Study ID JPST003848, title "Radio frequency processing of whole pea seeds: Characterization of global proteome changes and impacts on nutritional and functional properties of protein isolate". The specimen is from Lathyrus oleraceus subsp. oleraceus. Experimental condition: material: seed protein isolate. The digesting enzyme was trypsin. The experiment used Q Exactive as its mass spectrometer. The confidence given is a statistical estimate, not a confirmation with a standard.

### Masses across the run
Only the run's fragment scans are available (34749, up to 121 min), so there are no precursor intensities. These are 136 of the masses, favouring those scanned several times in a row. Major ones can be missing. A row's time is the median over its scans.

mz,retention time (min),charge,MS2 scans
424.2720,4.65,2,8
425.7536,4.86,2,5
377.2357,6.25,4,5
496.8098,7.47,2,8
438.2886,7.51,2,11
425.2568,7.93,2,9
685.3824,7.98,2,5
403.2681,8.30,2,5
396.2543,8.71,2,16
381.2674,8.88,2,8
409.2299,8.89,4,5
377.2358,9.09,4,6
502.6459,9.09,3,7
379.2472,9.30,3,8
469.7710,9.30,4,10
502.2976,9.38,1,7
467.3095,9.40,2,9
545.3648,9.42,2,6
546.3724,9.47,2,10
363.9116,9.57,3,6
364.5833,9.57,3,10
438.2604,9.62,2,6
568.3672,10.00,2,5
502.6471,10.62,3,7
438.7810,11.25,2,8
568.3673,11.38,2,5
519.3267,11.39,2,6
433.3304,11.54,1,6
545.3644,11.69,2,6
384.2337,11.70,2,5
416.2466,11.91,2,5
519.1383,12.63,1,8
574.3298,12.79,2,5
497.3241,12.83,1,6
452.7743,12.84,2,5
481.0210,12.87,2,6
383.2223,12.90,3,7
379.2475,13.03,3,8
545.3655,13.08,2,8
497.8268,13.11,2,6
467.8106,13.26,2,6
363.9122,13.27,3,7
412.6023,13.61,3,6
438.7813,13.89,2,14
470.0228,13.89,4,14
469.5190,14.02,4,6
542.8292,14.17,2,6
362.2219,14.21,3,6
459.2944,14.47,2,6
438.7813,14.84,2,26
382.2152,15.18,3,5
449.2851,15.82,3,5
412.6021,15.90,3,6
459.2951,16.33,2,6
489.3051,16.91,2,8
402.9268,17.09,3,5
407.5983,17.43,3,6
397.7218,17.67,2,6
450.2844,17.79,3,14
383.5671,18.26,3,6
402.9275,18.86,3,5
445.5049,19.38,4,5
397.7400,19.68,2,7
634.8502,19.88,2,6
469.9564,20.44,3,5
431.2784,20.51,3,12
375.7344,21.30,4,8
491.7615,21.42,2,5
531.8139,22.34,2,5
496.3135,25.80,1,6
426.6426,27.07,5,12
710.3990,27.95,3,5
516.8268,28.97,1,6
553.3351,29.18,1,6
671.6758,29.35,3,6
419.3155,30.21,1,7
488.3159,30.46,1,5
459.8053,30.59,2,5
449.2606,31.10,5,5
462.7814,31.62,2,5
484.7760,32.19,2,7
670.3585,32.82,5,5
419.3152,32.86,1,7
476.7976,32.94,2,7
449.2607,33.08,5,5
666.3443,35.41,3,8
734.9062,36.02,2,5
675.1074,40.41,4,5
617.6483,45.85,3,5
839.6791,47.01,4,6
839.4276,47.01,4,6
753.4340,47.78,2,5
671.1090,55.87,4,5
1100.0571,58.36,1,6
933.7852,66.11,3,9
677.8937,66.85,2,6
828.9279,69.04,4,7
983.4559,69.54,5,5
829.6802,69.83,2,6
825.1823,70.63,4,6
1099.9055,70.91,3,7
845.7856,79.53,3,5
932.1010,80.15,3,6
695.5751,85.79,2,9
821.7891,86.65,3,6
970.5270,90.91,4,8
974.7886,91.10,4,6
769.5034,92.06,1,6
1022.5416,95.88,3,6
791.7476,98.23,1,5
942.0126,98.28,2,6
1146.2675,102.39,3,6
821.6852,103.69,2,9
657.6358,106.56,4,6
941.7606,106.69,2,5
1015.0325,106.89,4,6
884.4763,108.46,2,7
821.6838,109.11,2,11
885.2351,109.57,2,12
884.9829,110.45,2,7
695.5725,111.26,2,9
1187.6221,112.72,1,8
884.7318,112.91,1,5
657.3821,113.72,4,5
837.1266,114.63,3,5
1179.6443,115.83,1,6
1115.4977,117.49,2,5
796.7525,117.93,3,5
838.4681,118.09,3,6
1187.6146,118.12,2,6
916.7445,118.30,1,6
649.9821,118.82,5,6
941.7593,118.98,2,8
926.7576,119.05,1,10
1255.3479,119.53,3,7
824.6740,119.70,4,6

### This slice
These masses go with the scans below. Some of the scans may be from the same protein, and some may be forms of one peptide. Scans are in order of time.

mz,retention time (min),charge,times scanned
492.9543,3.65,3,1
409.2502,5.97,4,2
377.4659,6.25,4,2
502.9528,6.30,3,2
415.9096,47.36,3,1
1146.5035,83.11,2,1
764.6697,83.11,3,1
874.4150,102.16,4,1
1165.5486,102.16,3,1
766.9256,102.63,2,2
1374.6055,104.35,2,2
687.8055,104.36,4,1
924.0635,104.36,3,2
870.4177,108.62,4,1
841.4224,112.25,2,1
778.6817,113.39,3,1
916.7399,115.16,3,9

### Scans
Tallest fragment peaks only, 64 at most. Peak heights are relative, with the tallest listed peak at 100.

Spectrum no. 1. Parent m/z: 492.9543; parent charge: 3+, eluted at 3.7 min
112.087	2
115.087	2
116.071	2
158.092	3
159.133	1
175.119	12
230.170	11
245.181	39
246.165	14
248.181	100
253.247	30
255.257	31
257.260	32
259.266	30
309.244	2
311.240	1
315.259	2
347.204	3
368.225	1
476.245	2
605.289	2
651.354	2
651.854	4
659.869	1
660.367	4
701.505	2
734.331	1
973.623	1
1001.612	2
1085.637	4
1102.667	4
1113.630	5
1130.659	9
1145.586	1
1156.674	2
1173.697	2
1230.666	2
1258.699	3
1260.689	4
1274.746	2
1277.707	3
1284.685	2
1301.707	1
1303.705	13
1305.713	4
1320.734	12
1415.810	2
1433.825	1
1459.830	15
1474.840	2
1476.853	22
Assigned peaks: 112.087: immonium R-17, 158.092: y1-17, 175.119: y1, 230.170: cleaved tag, 347.204: y3, 476.245: y4, 605.289: y5, 734.331: y6, 973.623: a4, 1001.612: b4, 1102.667: a5, 1113.630: b5-17, 1130.659: b5, 1476.853: prec
Proposed peptide: [TMT6plex]-K[TMT6plex]REEEATR [90%]
Source protein: Cupin type-1 domain-containing protein (KIW84_024656, A0A9D5BCZ9)

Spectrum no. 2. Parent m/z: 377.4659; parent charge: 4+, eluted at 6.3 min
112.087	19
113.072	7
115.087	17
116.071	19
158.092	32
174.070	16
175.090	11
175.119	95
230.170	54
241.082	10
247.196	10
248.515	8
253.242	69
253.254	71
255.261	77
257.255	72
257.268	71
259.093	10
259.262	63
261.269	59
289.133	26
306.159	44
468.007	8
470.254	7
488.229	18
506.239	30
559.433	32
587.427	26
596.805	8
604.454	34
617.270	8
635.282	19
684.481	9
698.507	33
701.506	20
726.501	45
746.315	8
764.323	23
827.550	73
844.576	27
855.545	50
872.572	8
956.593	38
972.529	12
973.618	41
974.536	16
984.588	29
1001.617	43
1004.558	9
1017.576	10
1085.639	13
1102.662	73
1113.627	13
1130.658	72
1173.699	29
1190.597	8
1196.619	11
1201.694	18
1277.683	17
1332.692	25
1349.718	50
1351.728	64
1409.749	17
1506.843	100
Assigned peaks: 112.087: immonium R-17, 158.092: y1-17, 175.119: y1, 230.170: cleaved tag, 248.515: b2(3+), 289.133: y2-17, 306.159: y2, 488.229: y4-18, 506.239: y4, 559.433: a1, 587.427: b1, 617.270: y5-18, 635.282: y5, 726.501: b2-17, 746.315: y6-18, 764.323: y6, 844.576: a3, 855.545: b3-17, 872.572: b3, 973.618: a4, 984.588: b4-17, 1001.617: b4, 1102.662: a5, 1113.627: b5-17, 1130.658: b5, 1173.699: a6, 1201.694: b6, 1506.843: prec
Proposed peptide: [TMT6plex]-K[TMT6plex]REEEAMR [99%]
Source protein: Cupin type-1 domain-containing protein (KIW84_024656, A0A9D5BCZ9)

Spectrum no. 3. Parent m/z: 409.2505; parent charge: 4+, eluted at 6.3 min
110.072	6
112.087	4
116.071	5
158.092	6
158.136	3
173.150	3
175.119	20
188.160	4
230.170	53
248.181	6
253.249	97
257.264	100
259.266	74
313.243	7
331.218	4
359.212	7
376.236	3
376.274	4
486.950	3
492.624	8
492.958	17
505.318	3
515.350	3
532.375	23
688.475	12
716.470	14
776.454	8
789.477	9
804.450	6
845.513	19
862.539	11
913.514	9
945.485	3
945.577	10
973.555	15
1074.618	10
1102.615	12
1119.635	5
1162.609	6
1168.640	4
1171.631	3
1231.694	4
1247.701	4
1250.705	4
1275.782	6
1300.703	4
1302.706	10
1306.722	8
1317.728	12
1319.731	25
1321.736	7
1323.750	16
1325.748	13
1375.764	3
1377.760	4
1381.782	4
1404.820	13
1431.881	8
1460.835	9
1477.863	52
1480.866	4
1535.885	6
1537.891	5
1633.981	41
Assigned peaks: 112.087: immonium R-17, 158.092: y1-17, 175.119: y1, 230.170: cleaved tag, 359.212: b1, 515.350: y2-17, 532.375: y2, 688.475: a2, 716.470: b2, 789.477: y4, 845.513: b3, 1074.618: a5, 1102.615: b5, 1275.782: y6, 1633.981: prec
Proposed peptide: [TMT6plex]-EK[TMT6plex]EQEK[TMT6plex]R [99%]
Source protein: Cupin type-1 domain-containing protein (KIW84_024656, A0A9D5BCZ9)

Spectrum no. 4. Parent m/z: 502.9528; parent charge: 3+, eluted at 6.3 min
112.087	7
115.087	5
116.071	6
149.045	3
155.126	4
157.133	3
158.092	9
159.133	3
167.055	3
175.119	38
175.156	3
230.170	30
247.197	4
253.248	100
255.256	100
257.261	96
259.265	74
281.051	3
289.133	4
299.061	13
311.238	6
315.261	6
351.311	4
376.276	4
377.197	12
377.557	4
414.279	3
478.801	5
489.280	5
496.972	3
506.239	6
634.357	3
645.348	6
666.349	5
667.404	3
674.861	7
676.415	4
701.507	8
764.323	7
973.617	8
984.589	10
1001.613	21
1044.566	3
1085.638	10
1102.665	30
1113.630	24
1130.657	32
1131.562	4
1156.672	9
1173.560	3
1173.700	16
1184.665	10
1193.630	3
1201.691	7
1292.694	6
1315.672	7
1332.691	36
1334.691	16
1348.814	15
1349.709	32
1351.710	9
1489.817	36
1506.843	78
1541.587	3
The same neutral mass as scan 2, at another charge and at about the same time. The peaks in common include scan 2's b4, b5, b6, y1, y4 and y6.
Assigned peaks: 112.087: immonium R-17, 158.092: y1-17, 175.119: y1, 230.170: cleaved tag, 289.133: y2-17, 377.197: y3, 506.239: y4, 764.323: y6, 973.617: a4, 984.589: b4-17, 1001.613: b4, 1102.665: a5, 1113.630: b5-17, 1130.657: b5, 1173.700: a6, 1184.665: b6-17, 1201.691: b6, 1506.843: prec
Proposed peptide: [TMT6plex]-K[TMT6plex]REEEAMR [98%]
Source protein: Cupin type-1 domain-containing protein (KIW84_024656, A0A9D5BCZ9)

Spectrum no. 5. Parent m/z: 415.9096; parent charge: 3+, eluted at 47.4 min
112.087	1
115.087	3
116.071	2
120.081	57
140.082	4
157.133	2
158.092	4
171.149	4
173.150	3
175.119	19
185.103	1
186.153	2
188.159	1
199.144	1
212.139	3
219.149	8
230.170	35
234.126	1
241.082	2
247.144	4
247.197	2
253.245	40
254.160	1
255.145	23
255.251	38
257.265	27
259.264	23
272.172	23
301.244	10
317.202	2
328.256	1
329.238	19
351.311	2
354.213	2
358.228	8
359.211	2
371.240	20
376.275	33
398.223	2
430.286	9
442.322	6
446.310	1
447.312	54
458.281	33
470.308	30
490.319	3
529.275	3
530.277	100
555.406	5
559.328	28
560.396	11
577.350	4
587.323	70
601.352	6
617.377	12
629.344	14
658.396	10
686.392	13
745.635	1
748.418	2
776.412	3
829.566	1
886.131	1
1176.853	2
Assigned peaks: 112.087: immonium R-17, 120.081: immonium F, 158.092: y1-17, 175.119: y1, 230.170: cleaved tag, 254.160: y2-18, 255.145: y2-17, 272.172: y2, 354.213: y3-17, 358.228: b1, 371.240: y3, 398.223: b2-17, 470.308: y4, 530.277: b3, 601.352: a4, 617.377: y5, 629.344: b4, 748.418: a5, 776.412: b5
Proposed peptide: [TMT6plex]-QGDVFVVPR [99%]
Source protein: Cupin type-1 domain-containing protein (KIW84_024656, A0A9D5BCZ9)

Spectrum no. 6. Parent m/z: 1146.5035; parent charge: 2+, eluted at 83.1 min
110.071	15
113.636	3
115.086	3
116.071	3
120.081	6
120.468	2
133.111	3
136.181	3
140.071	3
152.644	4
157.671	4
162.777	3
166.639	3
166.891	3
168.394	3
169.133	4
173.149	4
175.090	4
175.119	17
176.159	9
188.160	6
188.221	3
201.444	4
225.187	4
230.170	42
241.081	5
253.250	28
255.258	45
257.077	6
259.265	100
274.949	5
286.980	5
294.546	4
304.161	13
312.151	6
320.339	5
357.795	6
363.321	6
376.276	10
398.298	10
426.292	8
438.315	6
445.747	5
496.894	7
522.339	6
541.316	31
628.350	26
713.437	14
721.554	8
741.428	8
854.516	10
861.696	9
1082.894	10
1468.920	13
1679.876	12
Assigned peaks: 120.081: immonium F, 175.119: y1, 230.170: cleaved tag, 304.161: y2, 398.298: a2, 426.292: b2, 541.316: b3, 628.350: b4, 713.437: a5, 741.428: b5, 854.516: b6
Proposed peptide: [+229.1629]-PVDSIIFGC[+45.9877]SSC[+45.9877]AEEEER [75%]
Source protein: Cupin type-1 domain-containing protein (KIW84_024656, A0A9D5BCZ9), if the peptide is right

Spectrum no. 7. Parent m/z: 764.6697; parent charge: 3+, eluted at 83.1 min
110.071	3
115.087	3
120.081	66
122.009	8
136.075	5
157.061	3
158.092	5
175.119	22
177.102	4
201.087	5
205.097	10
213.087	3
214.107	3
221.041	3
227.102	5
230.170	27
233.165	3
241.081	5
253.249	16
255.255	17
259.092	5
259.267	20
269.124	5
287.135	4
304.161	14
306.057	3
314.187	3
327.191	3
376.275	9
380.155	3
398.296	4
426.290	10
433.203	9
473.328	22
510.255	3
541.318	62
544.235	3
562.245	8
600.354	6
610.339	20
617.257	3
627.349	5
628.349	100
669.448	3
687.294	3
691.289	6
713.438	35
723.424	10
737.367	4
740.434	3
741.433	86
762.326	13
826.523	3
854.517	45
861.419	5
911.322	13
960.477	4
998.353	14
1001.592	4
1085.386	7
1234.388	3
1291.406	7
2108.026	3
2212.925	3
Assigned peaks: 120.081: immonium F, 158.092: y1-17, 175.119: y1, 177.102: int. FG-28, 201.087: int. AE, 205.097: int. FG, 221.041: int. C[+45.9877]A, 230.170: cleaved tag, 241.081: int. EE-18, 259.092: int. EE, 287.135: y2-17, 304.161: y2, 398.296: a2, 426.290: b2, 433.203: y3, 541.318: b3, 544.235: y4-18, 562.245: y4, 600.354: a4, 610.339: b4-18, 628.349: b4, 691.289: y5, 713.438: a5, 723.424: b5-18, 741.433: b5, 762.326: y6, 826.523: a6, 854.517: b6, 911.322: y7, 998.353: y8, 1001.592: b7, 1085.386: y9, 1234.388: y10, 1291.406: y11
Proposed peptide: [+229.1629]-PVDSIIFGC[+45.9877]SSC[+45.9877]AEEEER [90%]
Source protein: Cupin type-1 domain-containing protein (KIW84_024656, A0A9D5BCZ9)

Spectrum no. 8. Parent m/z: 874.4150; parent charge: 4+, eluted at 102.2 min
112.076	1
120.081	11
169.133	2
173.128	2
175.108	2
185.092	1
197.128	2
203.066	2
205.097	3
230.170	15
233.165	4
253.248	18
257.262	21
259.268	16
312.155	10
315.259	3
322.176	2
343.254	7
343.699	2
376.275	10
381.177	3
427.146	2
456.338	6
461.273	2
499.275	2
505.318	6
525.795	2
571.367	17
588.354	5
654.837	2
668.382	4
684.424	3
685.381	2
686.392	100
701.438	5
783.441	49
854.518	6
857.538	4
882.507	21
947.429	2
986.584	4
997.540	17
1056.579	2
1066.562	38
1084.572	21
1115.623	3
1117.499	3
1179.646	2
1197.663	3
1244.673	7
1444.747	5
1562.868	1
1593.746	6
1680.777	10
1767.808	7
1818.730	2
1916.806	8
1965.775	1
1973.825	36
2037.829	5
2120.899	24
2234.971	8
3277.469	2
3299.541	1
Assigned peaks: 120.081: immonium F, 169.133: int. PV-28, 197.128: int. PV, 203.066: int. DS, 205.097: int. FG, 230.170: cleaved tag, 312.155: int. DPV, 315.259: a1, 343.254: b1, 376.275: y1, 456.338: b2, 461.273: y5(2+), 505.318: y2, 525.795: y6(2+), 571.367: b3, 588.354: y3-64, 654.837: y8(2+), 668.382: b4-18, 686.392: b4, 701.438: y4-64, 783.441: b5, 854.518: a6, 857.538: y5-64, 882.507: b6, 986.584: y6-64, 997.540: b7, 1056.579: a8, 1066.562: b8-18, 1084.572: b8, 1115.623: y7-64, 1197.663: b9, 1244.673: y8-64, 1444.747: y10-64, 1593.746: y11-64, 1680.777: y12-64, 1767.808: y13-64, 1916.806: y14-64, 1973.825: y15-64, 2037.829: y15, 2120.899: y16-64
Proposed peptide: [+229.1629]-LLDDPVDSIIFGC[+45.9877]SSC[+45.9877]AEEEERLM[+15.9949]EK[+229.1629] [90%]
Source protein: Cupin type-1 domain-containing protein (KIW84_024656, A0A9D5BCZ9)

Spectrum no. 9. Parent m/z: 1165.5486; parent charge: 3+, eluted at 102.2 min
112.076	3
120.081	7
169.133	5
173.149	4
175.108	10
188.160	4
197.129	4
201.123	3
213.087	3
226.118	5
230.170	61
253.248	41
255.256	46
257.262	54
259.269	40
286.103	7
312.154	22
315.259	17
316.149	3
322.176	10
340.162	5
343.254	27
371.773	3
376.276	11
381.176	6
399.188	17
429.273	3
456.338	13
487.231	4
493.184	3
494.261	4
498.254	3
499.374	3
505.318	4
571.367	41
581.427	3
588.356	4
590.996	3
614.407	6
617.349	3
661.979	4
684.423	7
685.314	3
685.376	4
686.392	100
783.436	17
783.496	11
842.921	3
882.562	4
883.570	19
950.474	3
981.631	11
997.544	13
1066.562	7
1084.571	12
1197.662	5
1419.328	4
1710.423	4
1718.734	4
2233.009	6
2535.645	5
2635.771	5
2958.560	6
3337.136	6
The same neutral mass as scan 8, at another charge and at about the same time. Recurring here: that scan's b2, b3, b4, b7, b8, b9, y1 and y2.
Assigned peaks: 120.081: immonium F, 230.170: cleaved tag, 312.154: int. DPV, 315.259: a1, 316.149: int. DSI, 343.254: b1, 376.276: y1, 399.188: int. PVDS, 456.338: b2, 505.318: y2, 571.367: b3, 588.356: y3-64, 686.392: b4, 997.544: b7, 1066.562: b8-18, 1084.571: b8, 1197.662: b9
Proposed peptide: [+229.1629]-LLDDPVDSIIFGC[+45.9877]SSC[+45.9877]AEEEERLM[+15.9949]EK[+229.1629] [90%]
Source protein: Cupin type-1 domain-containing protein (KIW84_024656, A0A9D5BCZ9)

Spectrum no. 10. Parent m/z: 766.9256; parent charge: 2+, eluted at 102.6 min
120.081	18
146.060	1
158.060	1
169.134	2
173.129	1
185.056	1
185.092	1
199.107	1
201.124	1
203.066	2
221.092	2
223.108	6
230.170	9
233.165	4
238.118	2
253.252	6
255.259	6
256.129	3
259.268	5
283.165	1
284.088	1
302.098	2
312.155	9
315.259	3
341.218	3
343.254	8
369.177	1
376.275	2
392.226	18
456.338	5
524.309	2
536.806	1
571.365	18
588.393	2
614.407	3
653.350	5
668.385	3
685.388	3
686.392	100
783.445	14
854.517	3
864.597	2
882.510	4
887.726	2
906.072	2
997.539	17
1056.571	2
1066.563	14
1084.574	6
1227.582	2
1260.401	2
Against scan 9, the neutral mass is about 1961.79 Da lighter. Recurring here: scan 9's b1, b2, b3, b4, b7 and b8.
Assigned peaks: 120.081: immonium F, 173.129: int. SI-28, 185.056: int. DS-18, 201.124: int. SI, 203.066: int. DS, 223.108: y2, 230.170: cleaved tag, 312.155: int. DPV, 315.259: a1, 343.254: b1, 456.338: b2, 571.365: b3, 668.385: b4-18, 686.392: b4, 783.445: b5, 854.517: a6, 882.510: b6, 997.539: b7, 1056.571: a8, 1066.563: b8-18, 1084.574: b8
Proposed peptide: [TMT6plex]-LLDDPVDSIIFG [99%]
Source protein: Cupin type-1 domain-containing protein (KIW84_024656, A0A9D5BCZ9)

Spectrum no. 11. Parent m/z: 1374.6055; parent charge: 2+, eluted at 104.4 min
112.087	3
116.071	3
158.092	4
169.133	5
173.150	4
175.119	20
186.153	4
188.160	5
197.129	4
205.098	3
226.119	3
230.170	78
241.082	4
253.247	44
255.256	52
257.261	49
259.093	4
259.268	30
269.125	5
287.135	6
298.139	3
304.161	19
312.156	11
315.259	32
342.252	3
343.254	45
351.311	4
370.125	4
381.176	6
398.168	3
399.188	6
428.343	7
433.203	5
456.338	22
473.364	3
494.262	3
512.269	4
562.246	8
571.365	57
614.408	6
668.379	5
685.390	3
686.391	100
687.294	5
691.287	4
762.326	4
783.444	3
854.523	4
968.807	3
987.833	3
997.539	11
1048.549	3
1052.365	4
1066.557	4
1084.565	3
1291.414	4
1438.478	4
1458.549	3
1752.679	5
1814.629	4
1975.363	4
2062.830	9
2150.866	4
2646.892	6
Against scan 7, the neutral mass is about 456.21 Da heavier. The peaks in common include scan 7's y1, y2, y3, y4, y5, y6 and y11. Moved by the same mass: that scan's b3 to 997.539 (b7 here), b4 to 1084.565 (b8 here).
Assigned peaks: 112.087: immonium R-17, 158.092: y1-17, 169.133: int. PV-28, 175.119: y1, 197.129: int. PV, 205.098: int. FG, 230.170: cleaved tag, 241.082: int. EE-18, 259.093: int. EE, 287.135: y2-17, 304.161: y2, 312.156: int. DPV, 315.259: a1, 343.254: b1, 399.188: int. PVDS, 428.343: a2, 433.203: y3, 456.338: b2, 512.269: int. PVDSI, 562.246: y4, 571.365: b3, 668.379: b4-18, 686.391: b4, 691.287: y5, 762.326: y6, 783.444: b5, 997.539: b7, 1066.557: b8-18, 1084.565: b8, 1291.414: y11, 1438.478: y12, 2062.830: y18
Proposed peptide: [+229.1629]-LLDDPVDSIIFGC[+45.9877]SSC[+45.9877]AEEEER [90%]
Source protein: Cupin type-1 domain-containing protein (KIW84_024656, A0A9D5BCZ9)

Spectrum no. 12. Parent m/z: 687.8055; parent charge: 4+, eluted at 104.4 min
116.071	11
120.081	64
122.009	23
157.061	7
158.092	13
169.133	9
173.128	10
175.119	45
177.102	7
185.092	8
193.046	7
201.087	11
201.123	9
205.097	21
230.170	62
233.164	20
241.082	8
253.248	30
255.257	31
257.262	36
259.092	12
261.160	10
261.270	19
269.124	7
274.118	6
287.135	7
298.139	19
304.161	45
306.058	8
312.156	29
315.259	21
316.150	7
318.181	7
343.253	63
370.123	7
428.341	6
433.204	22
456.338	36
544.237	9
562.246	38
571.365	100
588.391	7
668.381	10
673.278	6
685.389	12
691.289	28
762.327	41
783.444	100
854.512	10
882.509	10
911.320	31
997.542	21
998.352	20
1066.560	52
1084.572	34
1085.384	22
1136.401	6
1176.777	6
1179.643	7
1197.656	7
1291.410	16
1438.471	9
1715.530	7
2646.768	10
The same neutral mass as scan 11, in a different charge state and at about the same time. The peaks in common include scan 11's y1, y2, y3, y4, y5, y6, y11 and y12.
Assigned peaks: 120.081: immonium F, 158.092: y1-17, 173.128: int. SI-28, 175.119: y1, 177.102: int. FG-28, 201.087: int. AE, 201.123: int. SI, 205.097: int. FG, 230.170: cleaved tag, 233.164: int. IF-28, 241.082: int. EE-18, 259.092: int. EE, 261.160: int. IF, 287.135: y2-17, 298.139: int. DSI-18, 304.161: y2, 312.156: int. DPV, 315.259: a1, 316.150: int. DSI, 318.181: int. IFG, 343.253: b1, 428.341: a2, 433.204: y3, 456.338: b2, 544.237: y4-18, 562.246: y4, 571.365: b3, 668.381: b4-18, 673.278: y5-18, 691.289: y5, 762.327: y6, 783.444: b5, 882.509: b6, 911.320: y7, 997.542: b7, 998.352: y8, 1066.560: b8-18, 1084.572: b8, 1085.384: y9, 1179.643: b9-18, 1197.656: b9, 1291.410: y11, 1438.471: y12
Proposed peptide: [+229.1629]-LLDDPVDSIIFGC[+45.9877]SSC[+45.9877]AEEEER [90%]
Source protein: Cupin type-1 domain-containing protein (KIW84_024656, A0A9D5BCZ9)

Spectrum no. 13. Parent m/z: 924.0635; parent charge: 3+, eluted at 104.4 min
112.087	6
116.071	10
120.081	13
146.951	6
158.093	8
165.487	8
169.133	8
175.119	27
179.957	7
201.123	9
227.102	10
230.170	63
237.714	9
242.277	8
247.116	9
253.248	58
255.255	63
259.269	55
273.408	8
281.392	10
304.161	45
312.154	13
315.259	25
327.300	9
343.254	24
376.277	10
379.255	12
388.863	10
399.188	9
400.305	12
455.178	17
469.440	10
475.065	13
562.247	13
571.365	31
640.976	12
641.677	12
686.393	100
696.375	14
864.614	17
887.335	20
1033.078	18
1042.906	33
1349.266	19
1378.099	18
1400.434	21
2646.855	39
Assigned peaks: 112.087: immonium R-17, 120.081: immonium F, 158.093: y1-17, 175.119: y1, 230.170: cleaved tag, 304.161: y2, 312.154: int. DPV, 315.259: a1, 343.254: b1, 399.188: int. PVDS, 571.365: b3, 686.393: b4, 887.335: y15(2+), 1042.906: y18(2+)
Proposed peptide: [TMT6plex]-LLDDPVDSIIFGC[Methylthio]SSC[Methylthio]AEEEER and a sodium ion in place of a proton (+21.982 Da), position not fixed by the fragments [40%]
Source protein: Cupin type-1 domain-containing protein (KIW84_024656, A0A9D5BCZ9), if the peptide is right

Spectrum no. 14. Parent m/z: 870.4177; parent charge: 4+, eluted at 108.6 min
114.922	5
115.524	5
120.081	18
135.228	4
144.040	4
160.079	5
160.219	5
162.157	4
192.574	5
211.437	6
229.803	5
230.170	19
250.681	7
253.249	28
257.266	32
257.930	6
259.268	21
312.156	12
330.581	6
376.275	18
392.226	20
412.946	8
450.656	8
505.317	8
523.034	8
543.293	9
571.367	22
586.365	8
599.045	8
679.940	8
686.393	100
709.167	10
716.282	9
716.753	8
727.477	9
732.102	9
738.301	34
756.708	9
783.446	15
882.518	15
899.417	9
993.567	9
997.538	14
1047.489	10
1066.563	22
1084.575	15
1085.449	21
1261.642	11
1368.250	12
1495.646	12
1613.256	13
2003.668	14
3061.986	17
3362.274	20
Against scan 9, the neutral mass is about 15.98 Da lighter. The peaks in common include scan 9's b3, b4, b7, b8, y1 and y2.
Assigned peaks: 120.081: immonium F, 230.170: cleaved tag, 312.156: int. DPV, 376.275: y1, 505.317: y2, 571.367: b3, 686.393: b4, 783.446: b5, 882.518: b6, 899.417: y21(3+), 997.538: b7, 1066.563: b8-18, 1084.575: b8
Proposed peptide: [+229.1629]-LLDDPVDSIIFGC[+45.9877]SSC[+45.9877]AEEEERLMEK[+229.1629] [90%]
Source protein: Cupin type-1 domain-containing protein (KIW84_024656, A0A9D5BCZ9)

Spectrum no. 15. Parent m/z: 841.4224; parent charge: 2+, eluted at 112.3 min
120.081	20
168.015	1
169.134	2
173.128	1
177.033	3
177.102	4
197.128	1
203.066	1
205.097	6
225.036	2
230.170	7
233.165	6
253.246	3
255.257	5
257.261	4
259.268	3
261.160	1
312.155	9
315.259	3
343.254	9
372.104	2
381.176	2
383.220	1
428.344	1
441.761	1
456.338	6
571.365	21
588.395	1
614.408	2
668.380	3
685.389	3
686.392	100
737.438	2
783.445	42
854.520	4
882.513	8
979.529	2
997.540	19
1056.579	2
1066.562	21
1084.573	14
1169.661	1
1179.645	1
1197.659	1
Compared with scan 12, the neutral mass is about 1066.36 Da lighter. The peaks in common include that scan's b1, b2, b3, b5, b6, b7, b8 and b9. Moved by the same mass: scan 12's y12 to 372.104 (y3 here).
Assigned peaks: 120.081: immonium F, 168.015: y1, 169.134: int. PV-28, 177.102: int. FG-28, 197.128: int. PV, 203.066: int. DS, 205.097: int. FG, 225.036: y2, 230.170: cleaved tag, 233.165: int. IF-28, 261.160: int. IF, 312.155: int. DPV, 315.259: a1, 343.254: b1, 372.104: y3, 428.344: a2, 456.338: b2, 571.365: b3, 668.380: b4-18, 686.392: b4, 783.445: b5, 854.520: a6, 882.513: b6, 979.529: b7-18, 997.540: b7, 1056.579: a8, 1066.562: b8-18, 1084.573: b8, 1169.661: a9, 1179.645: b9-18, 1197.659: b9
Proposed peptide: [+229.1629]-LLDDPVDSIIFGC[+45.9877] [90%]
Source protein: Cupin type-1 domain-containing protein (KIW84_024656, A0A9D5BCZ9)

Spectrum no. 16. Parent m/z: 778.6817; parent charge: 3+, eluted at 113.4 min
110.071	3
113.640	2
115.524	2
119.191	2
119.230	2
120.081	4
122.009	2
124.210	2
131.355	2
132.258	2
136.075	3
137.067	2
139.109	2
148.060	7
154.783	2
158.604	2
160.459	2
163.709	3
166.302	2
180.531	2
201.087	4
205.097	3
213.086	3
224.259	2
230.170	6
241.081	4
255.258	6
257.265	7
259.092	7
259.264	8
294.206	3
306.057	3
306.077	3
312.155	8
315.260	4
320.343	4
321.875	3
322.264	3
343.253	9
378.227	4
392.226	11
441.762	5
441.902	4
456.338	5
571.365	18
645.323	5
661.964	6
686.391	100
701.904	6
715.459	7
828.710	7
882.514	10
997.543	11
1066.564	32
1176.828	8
Against scan 12, the neutral mass is about 414.17 Da lighter. The peaks in common include that scan's b1, b2, b3, b6 and b7.
Assigned peaks: 120.081: immonium F, 148.060: y1, 201.087: int. AE, 205.097: int. FG, 213.086: int. DP, 230.170: cleaved tag, 259.092: y2-18, 312.155: int. DPV, 315.260: a1, 343.253: b1, 456.338: b2, 571.365: b3, 686.391: b4, 882.514: b6, 997.543: b7, 1066.564: b8-18
Proposed peptide: [+229.1629]-LLDDPVDSIIFGC[+45.9877]SSC[+45.9877]AEE [90%]
Source protein: Cupin type-1 domain-containing protein (KIW84_024656, A0A9D5BCZ9)

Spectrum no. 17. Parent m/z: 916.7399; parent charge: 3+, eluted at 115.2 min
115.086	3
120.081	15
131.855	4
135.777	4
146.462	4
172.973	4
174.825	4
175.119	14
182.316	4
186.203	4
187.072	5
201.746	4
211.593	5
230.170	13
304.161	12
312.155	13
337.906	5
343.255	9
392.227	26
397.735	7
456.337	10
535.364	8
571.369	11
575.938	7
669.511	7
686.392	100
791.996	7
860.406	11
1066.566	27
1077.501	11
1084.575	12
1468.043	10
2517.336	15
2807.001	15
The same neutral mass as scan 11, in a different charge state, but 11 min later. The peaks in common include scan 11's b1, b2, b3, b4, b8, y1 and y2.
Assigned peaks: 120.081: immonium F, 175.119: y1, 230.170: cleaved tag, 304.161: y2, 312.155: int. DPV, 343.255: b1, 456.337: b2, 571.369: b3, 686.392: b4, 1066.566: b8-18, 1084.575: b8
Proposed peptide: [+229.1629]-LLDDPVDSIIFGC[+45.9877]SSC[+45.9877]AEEEER [90%]
Source protein: Cupin type-1 domain-containing protein (KIW84_024656, A0A9D5BCZ9)

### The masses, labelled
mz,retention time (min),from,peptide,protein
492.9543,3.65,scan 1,[TMT6plex]-K[TMT6plex]REEEATR,Cupin type-1 domain-containing protein (A0A9D5BCZ9)
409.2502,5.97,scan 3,[TMT6plex]-EK[TMT6plex]EQEK[TMT6plex]R,Cupin type-1 domain-containing protein (A0A9D5BCZ9)
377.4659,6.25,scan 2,[TMT6plex]-K[TMT6plex]REEEAMR,Cupin type-1 domain-containing protein (A0A9D5BCZ9)
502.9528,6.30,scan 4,[TMT6plex]-K[TMT6plex]REEEAMR,Cupin type-1 domain-containing protein (A0A9D5BCZ9)
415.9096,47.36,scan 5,[TMT6plex]-QGDVFVVPR,Cupin type-1 domain-containing protein (A0A9D5BCZ9)
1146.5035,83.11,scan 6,[+229.1629]-PVDSIIFGC[+45.9877]SSC[+45.9877]AEEEER (uncertain),"Cupin type-1 domain-containing protein (A0A9D5BCZ9), if the peptide is right"
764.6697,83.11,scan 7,[+229.1629]-PVDSIIFGC[+45.9877]SSC[+45.9877]AEEEER,Cupin type-1 domain-containing protein (A0A9D5BCZ9)
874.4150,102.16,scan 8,[+229.1629]-LLDDPVDSIIFGC[+45.9877]SSC[+45.9877]AEEEERLM[+15.9949]EK[+229.1629],Cupin type-1 domain-containing protein (A0A9D5BCZ9)
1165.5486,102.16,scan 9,[+229.1629]-LLDDPVDSIIFGC[+45.9877]SSC[+45.9877]AEEEERLM[+15.9949]EK[+229.1629],Cupin type-1 domain-containing protein (A0A9D5BCZ9)
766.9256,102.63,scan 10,[TMT6plex]-LLDDPVDSIIFG,Cupin type-1 domain-containing protein (A0A9D5BCZ9)
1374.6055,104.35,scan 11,[+229.1629]-LLDDPVDSIIFGC[+45.9877]SSC[+45.9877]AEEEER,Cupin type-1 domain-containing protein (A0A9D5BCZ9)
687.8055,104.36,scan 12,[+229.1629]-LLDDPVDSIIFGC[+45.9877]SSC[+45.9877]AEEEER,Cupin type-1 domain-containing protein (A0A9D5BCZ9)
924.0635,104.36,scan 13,"[TMT6plex]-LLDDPVDSIIFGC[Methylthio]SSC[Methylthio]AEEEER plus a sodium ion in place of a proton (+21.982 Da), site not determined (only a guess)","Cupin type-1 domain-containing protein (A0A9D5BCZ9), if the peptide is right"
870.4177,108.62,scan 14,[+229.1629]-LLDDPVDSIIFGC[+45.9877]SSC[+45.9877]AEEEERLMEK[+229.1629],Cupin type-1 domain-containing protein (A0A9D5BCZ9)
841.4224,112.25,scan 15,[+229.1629]-LLDDPVDSIIFGC[+45.9877],Cupin type-1 domain-containing protein (A0A9D5BCZ9)
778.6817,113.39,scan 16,[+229.1629]-LLDDPVDSIIFGC[+45.9877]SSC[+45.9877]AEE,Cupin type-1 domain-containing protein (A0A9D5BCZ9)
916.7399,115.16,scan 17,[+229.1629]-LLDDPVDSIIFGC[+45.9877]SSC[+45.9877]AEEEER,Cupin type-1 domain-containing protein (A0A9D5BCZ9)

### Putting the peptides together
- Scans 1, 2, 3, 4, 5, 7, 8, 9, 10, 11, 12, 14, 15, 16 and 17: 10 peptides of Cupin type-1 domain-containing protein (KIW84_024656, A0A9D5BCZ9). These scans cover residues 332-340, 400-425, 450-456, 584-591 and 612-619 of its 822 residues. Scans 6 and 13 may belong here too.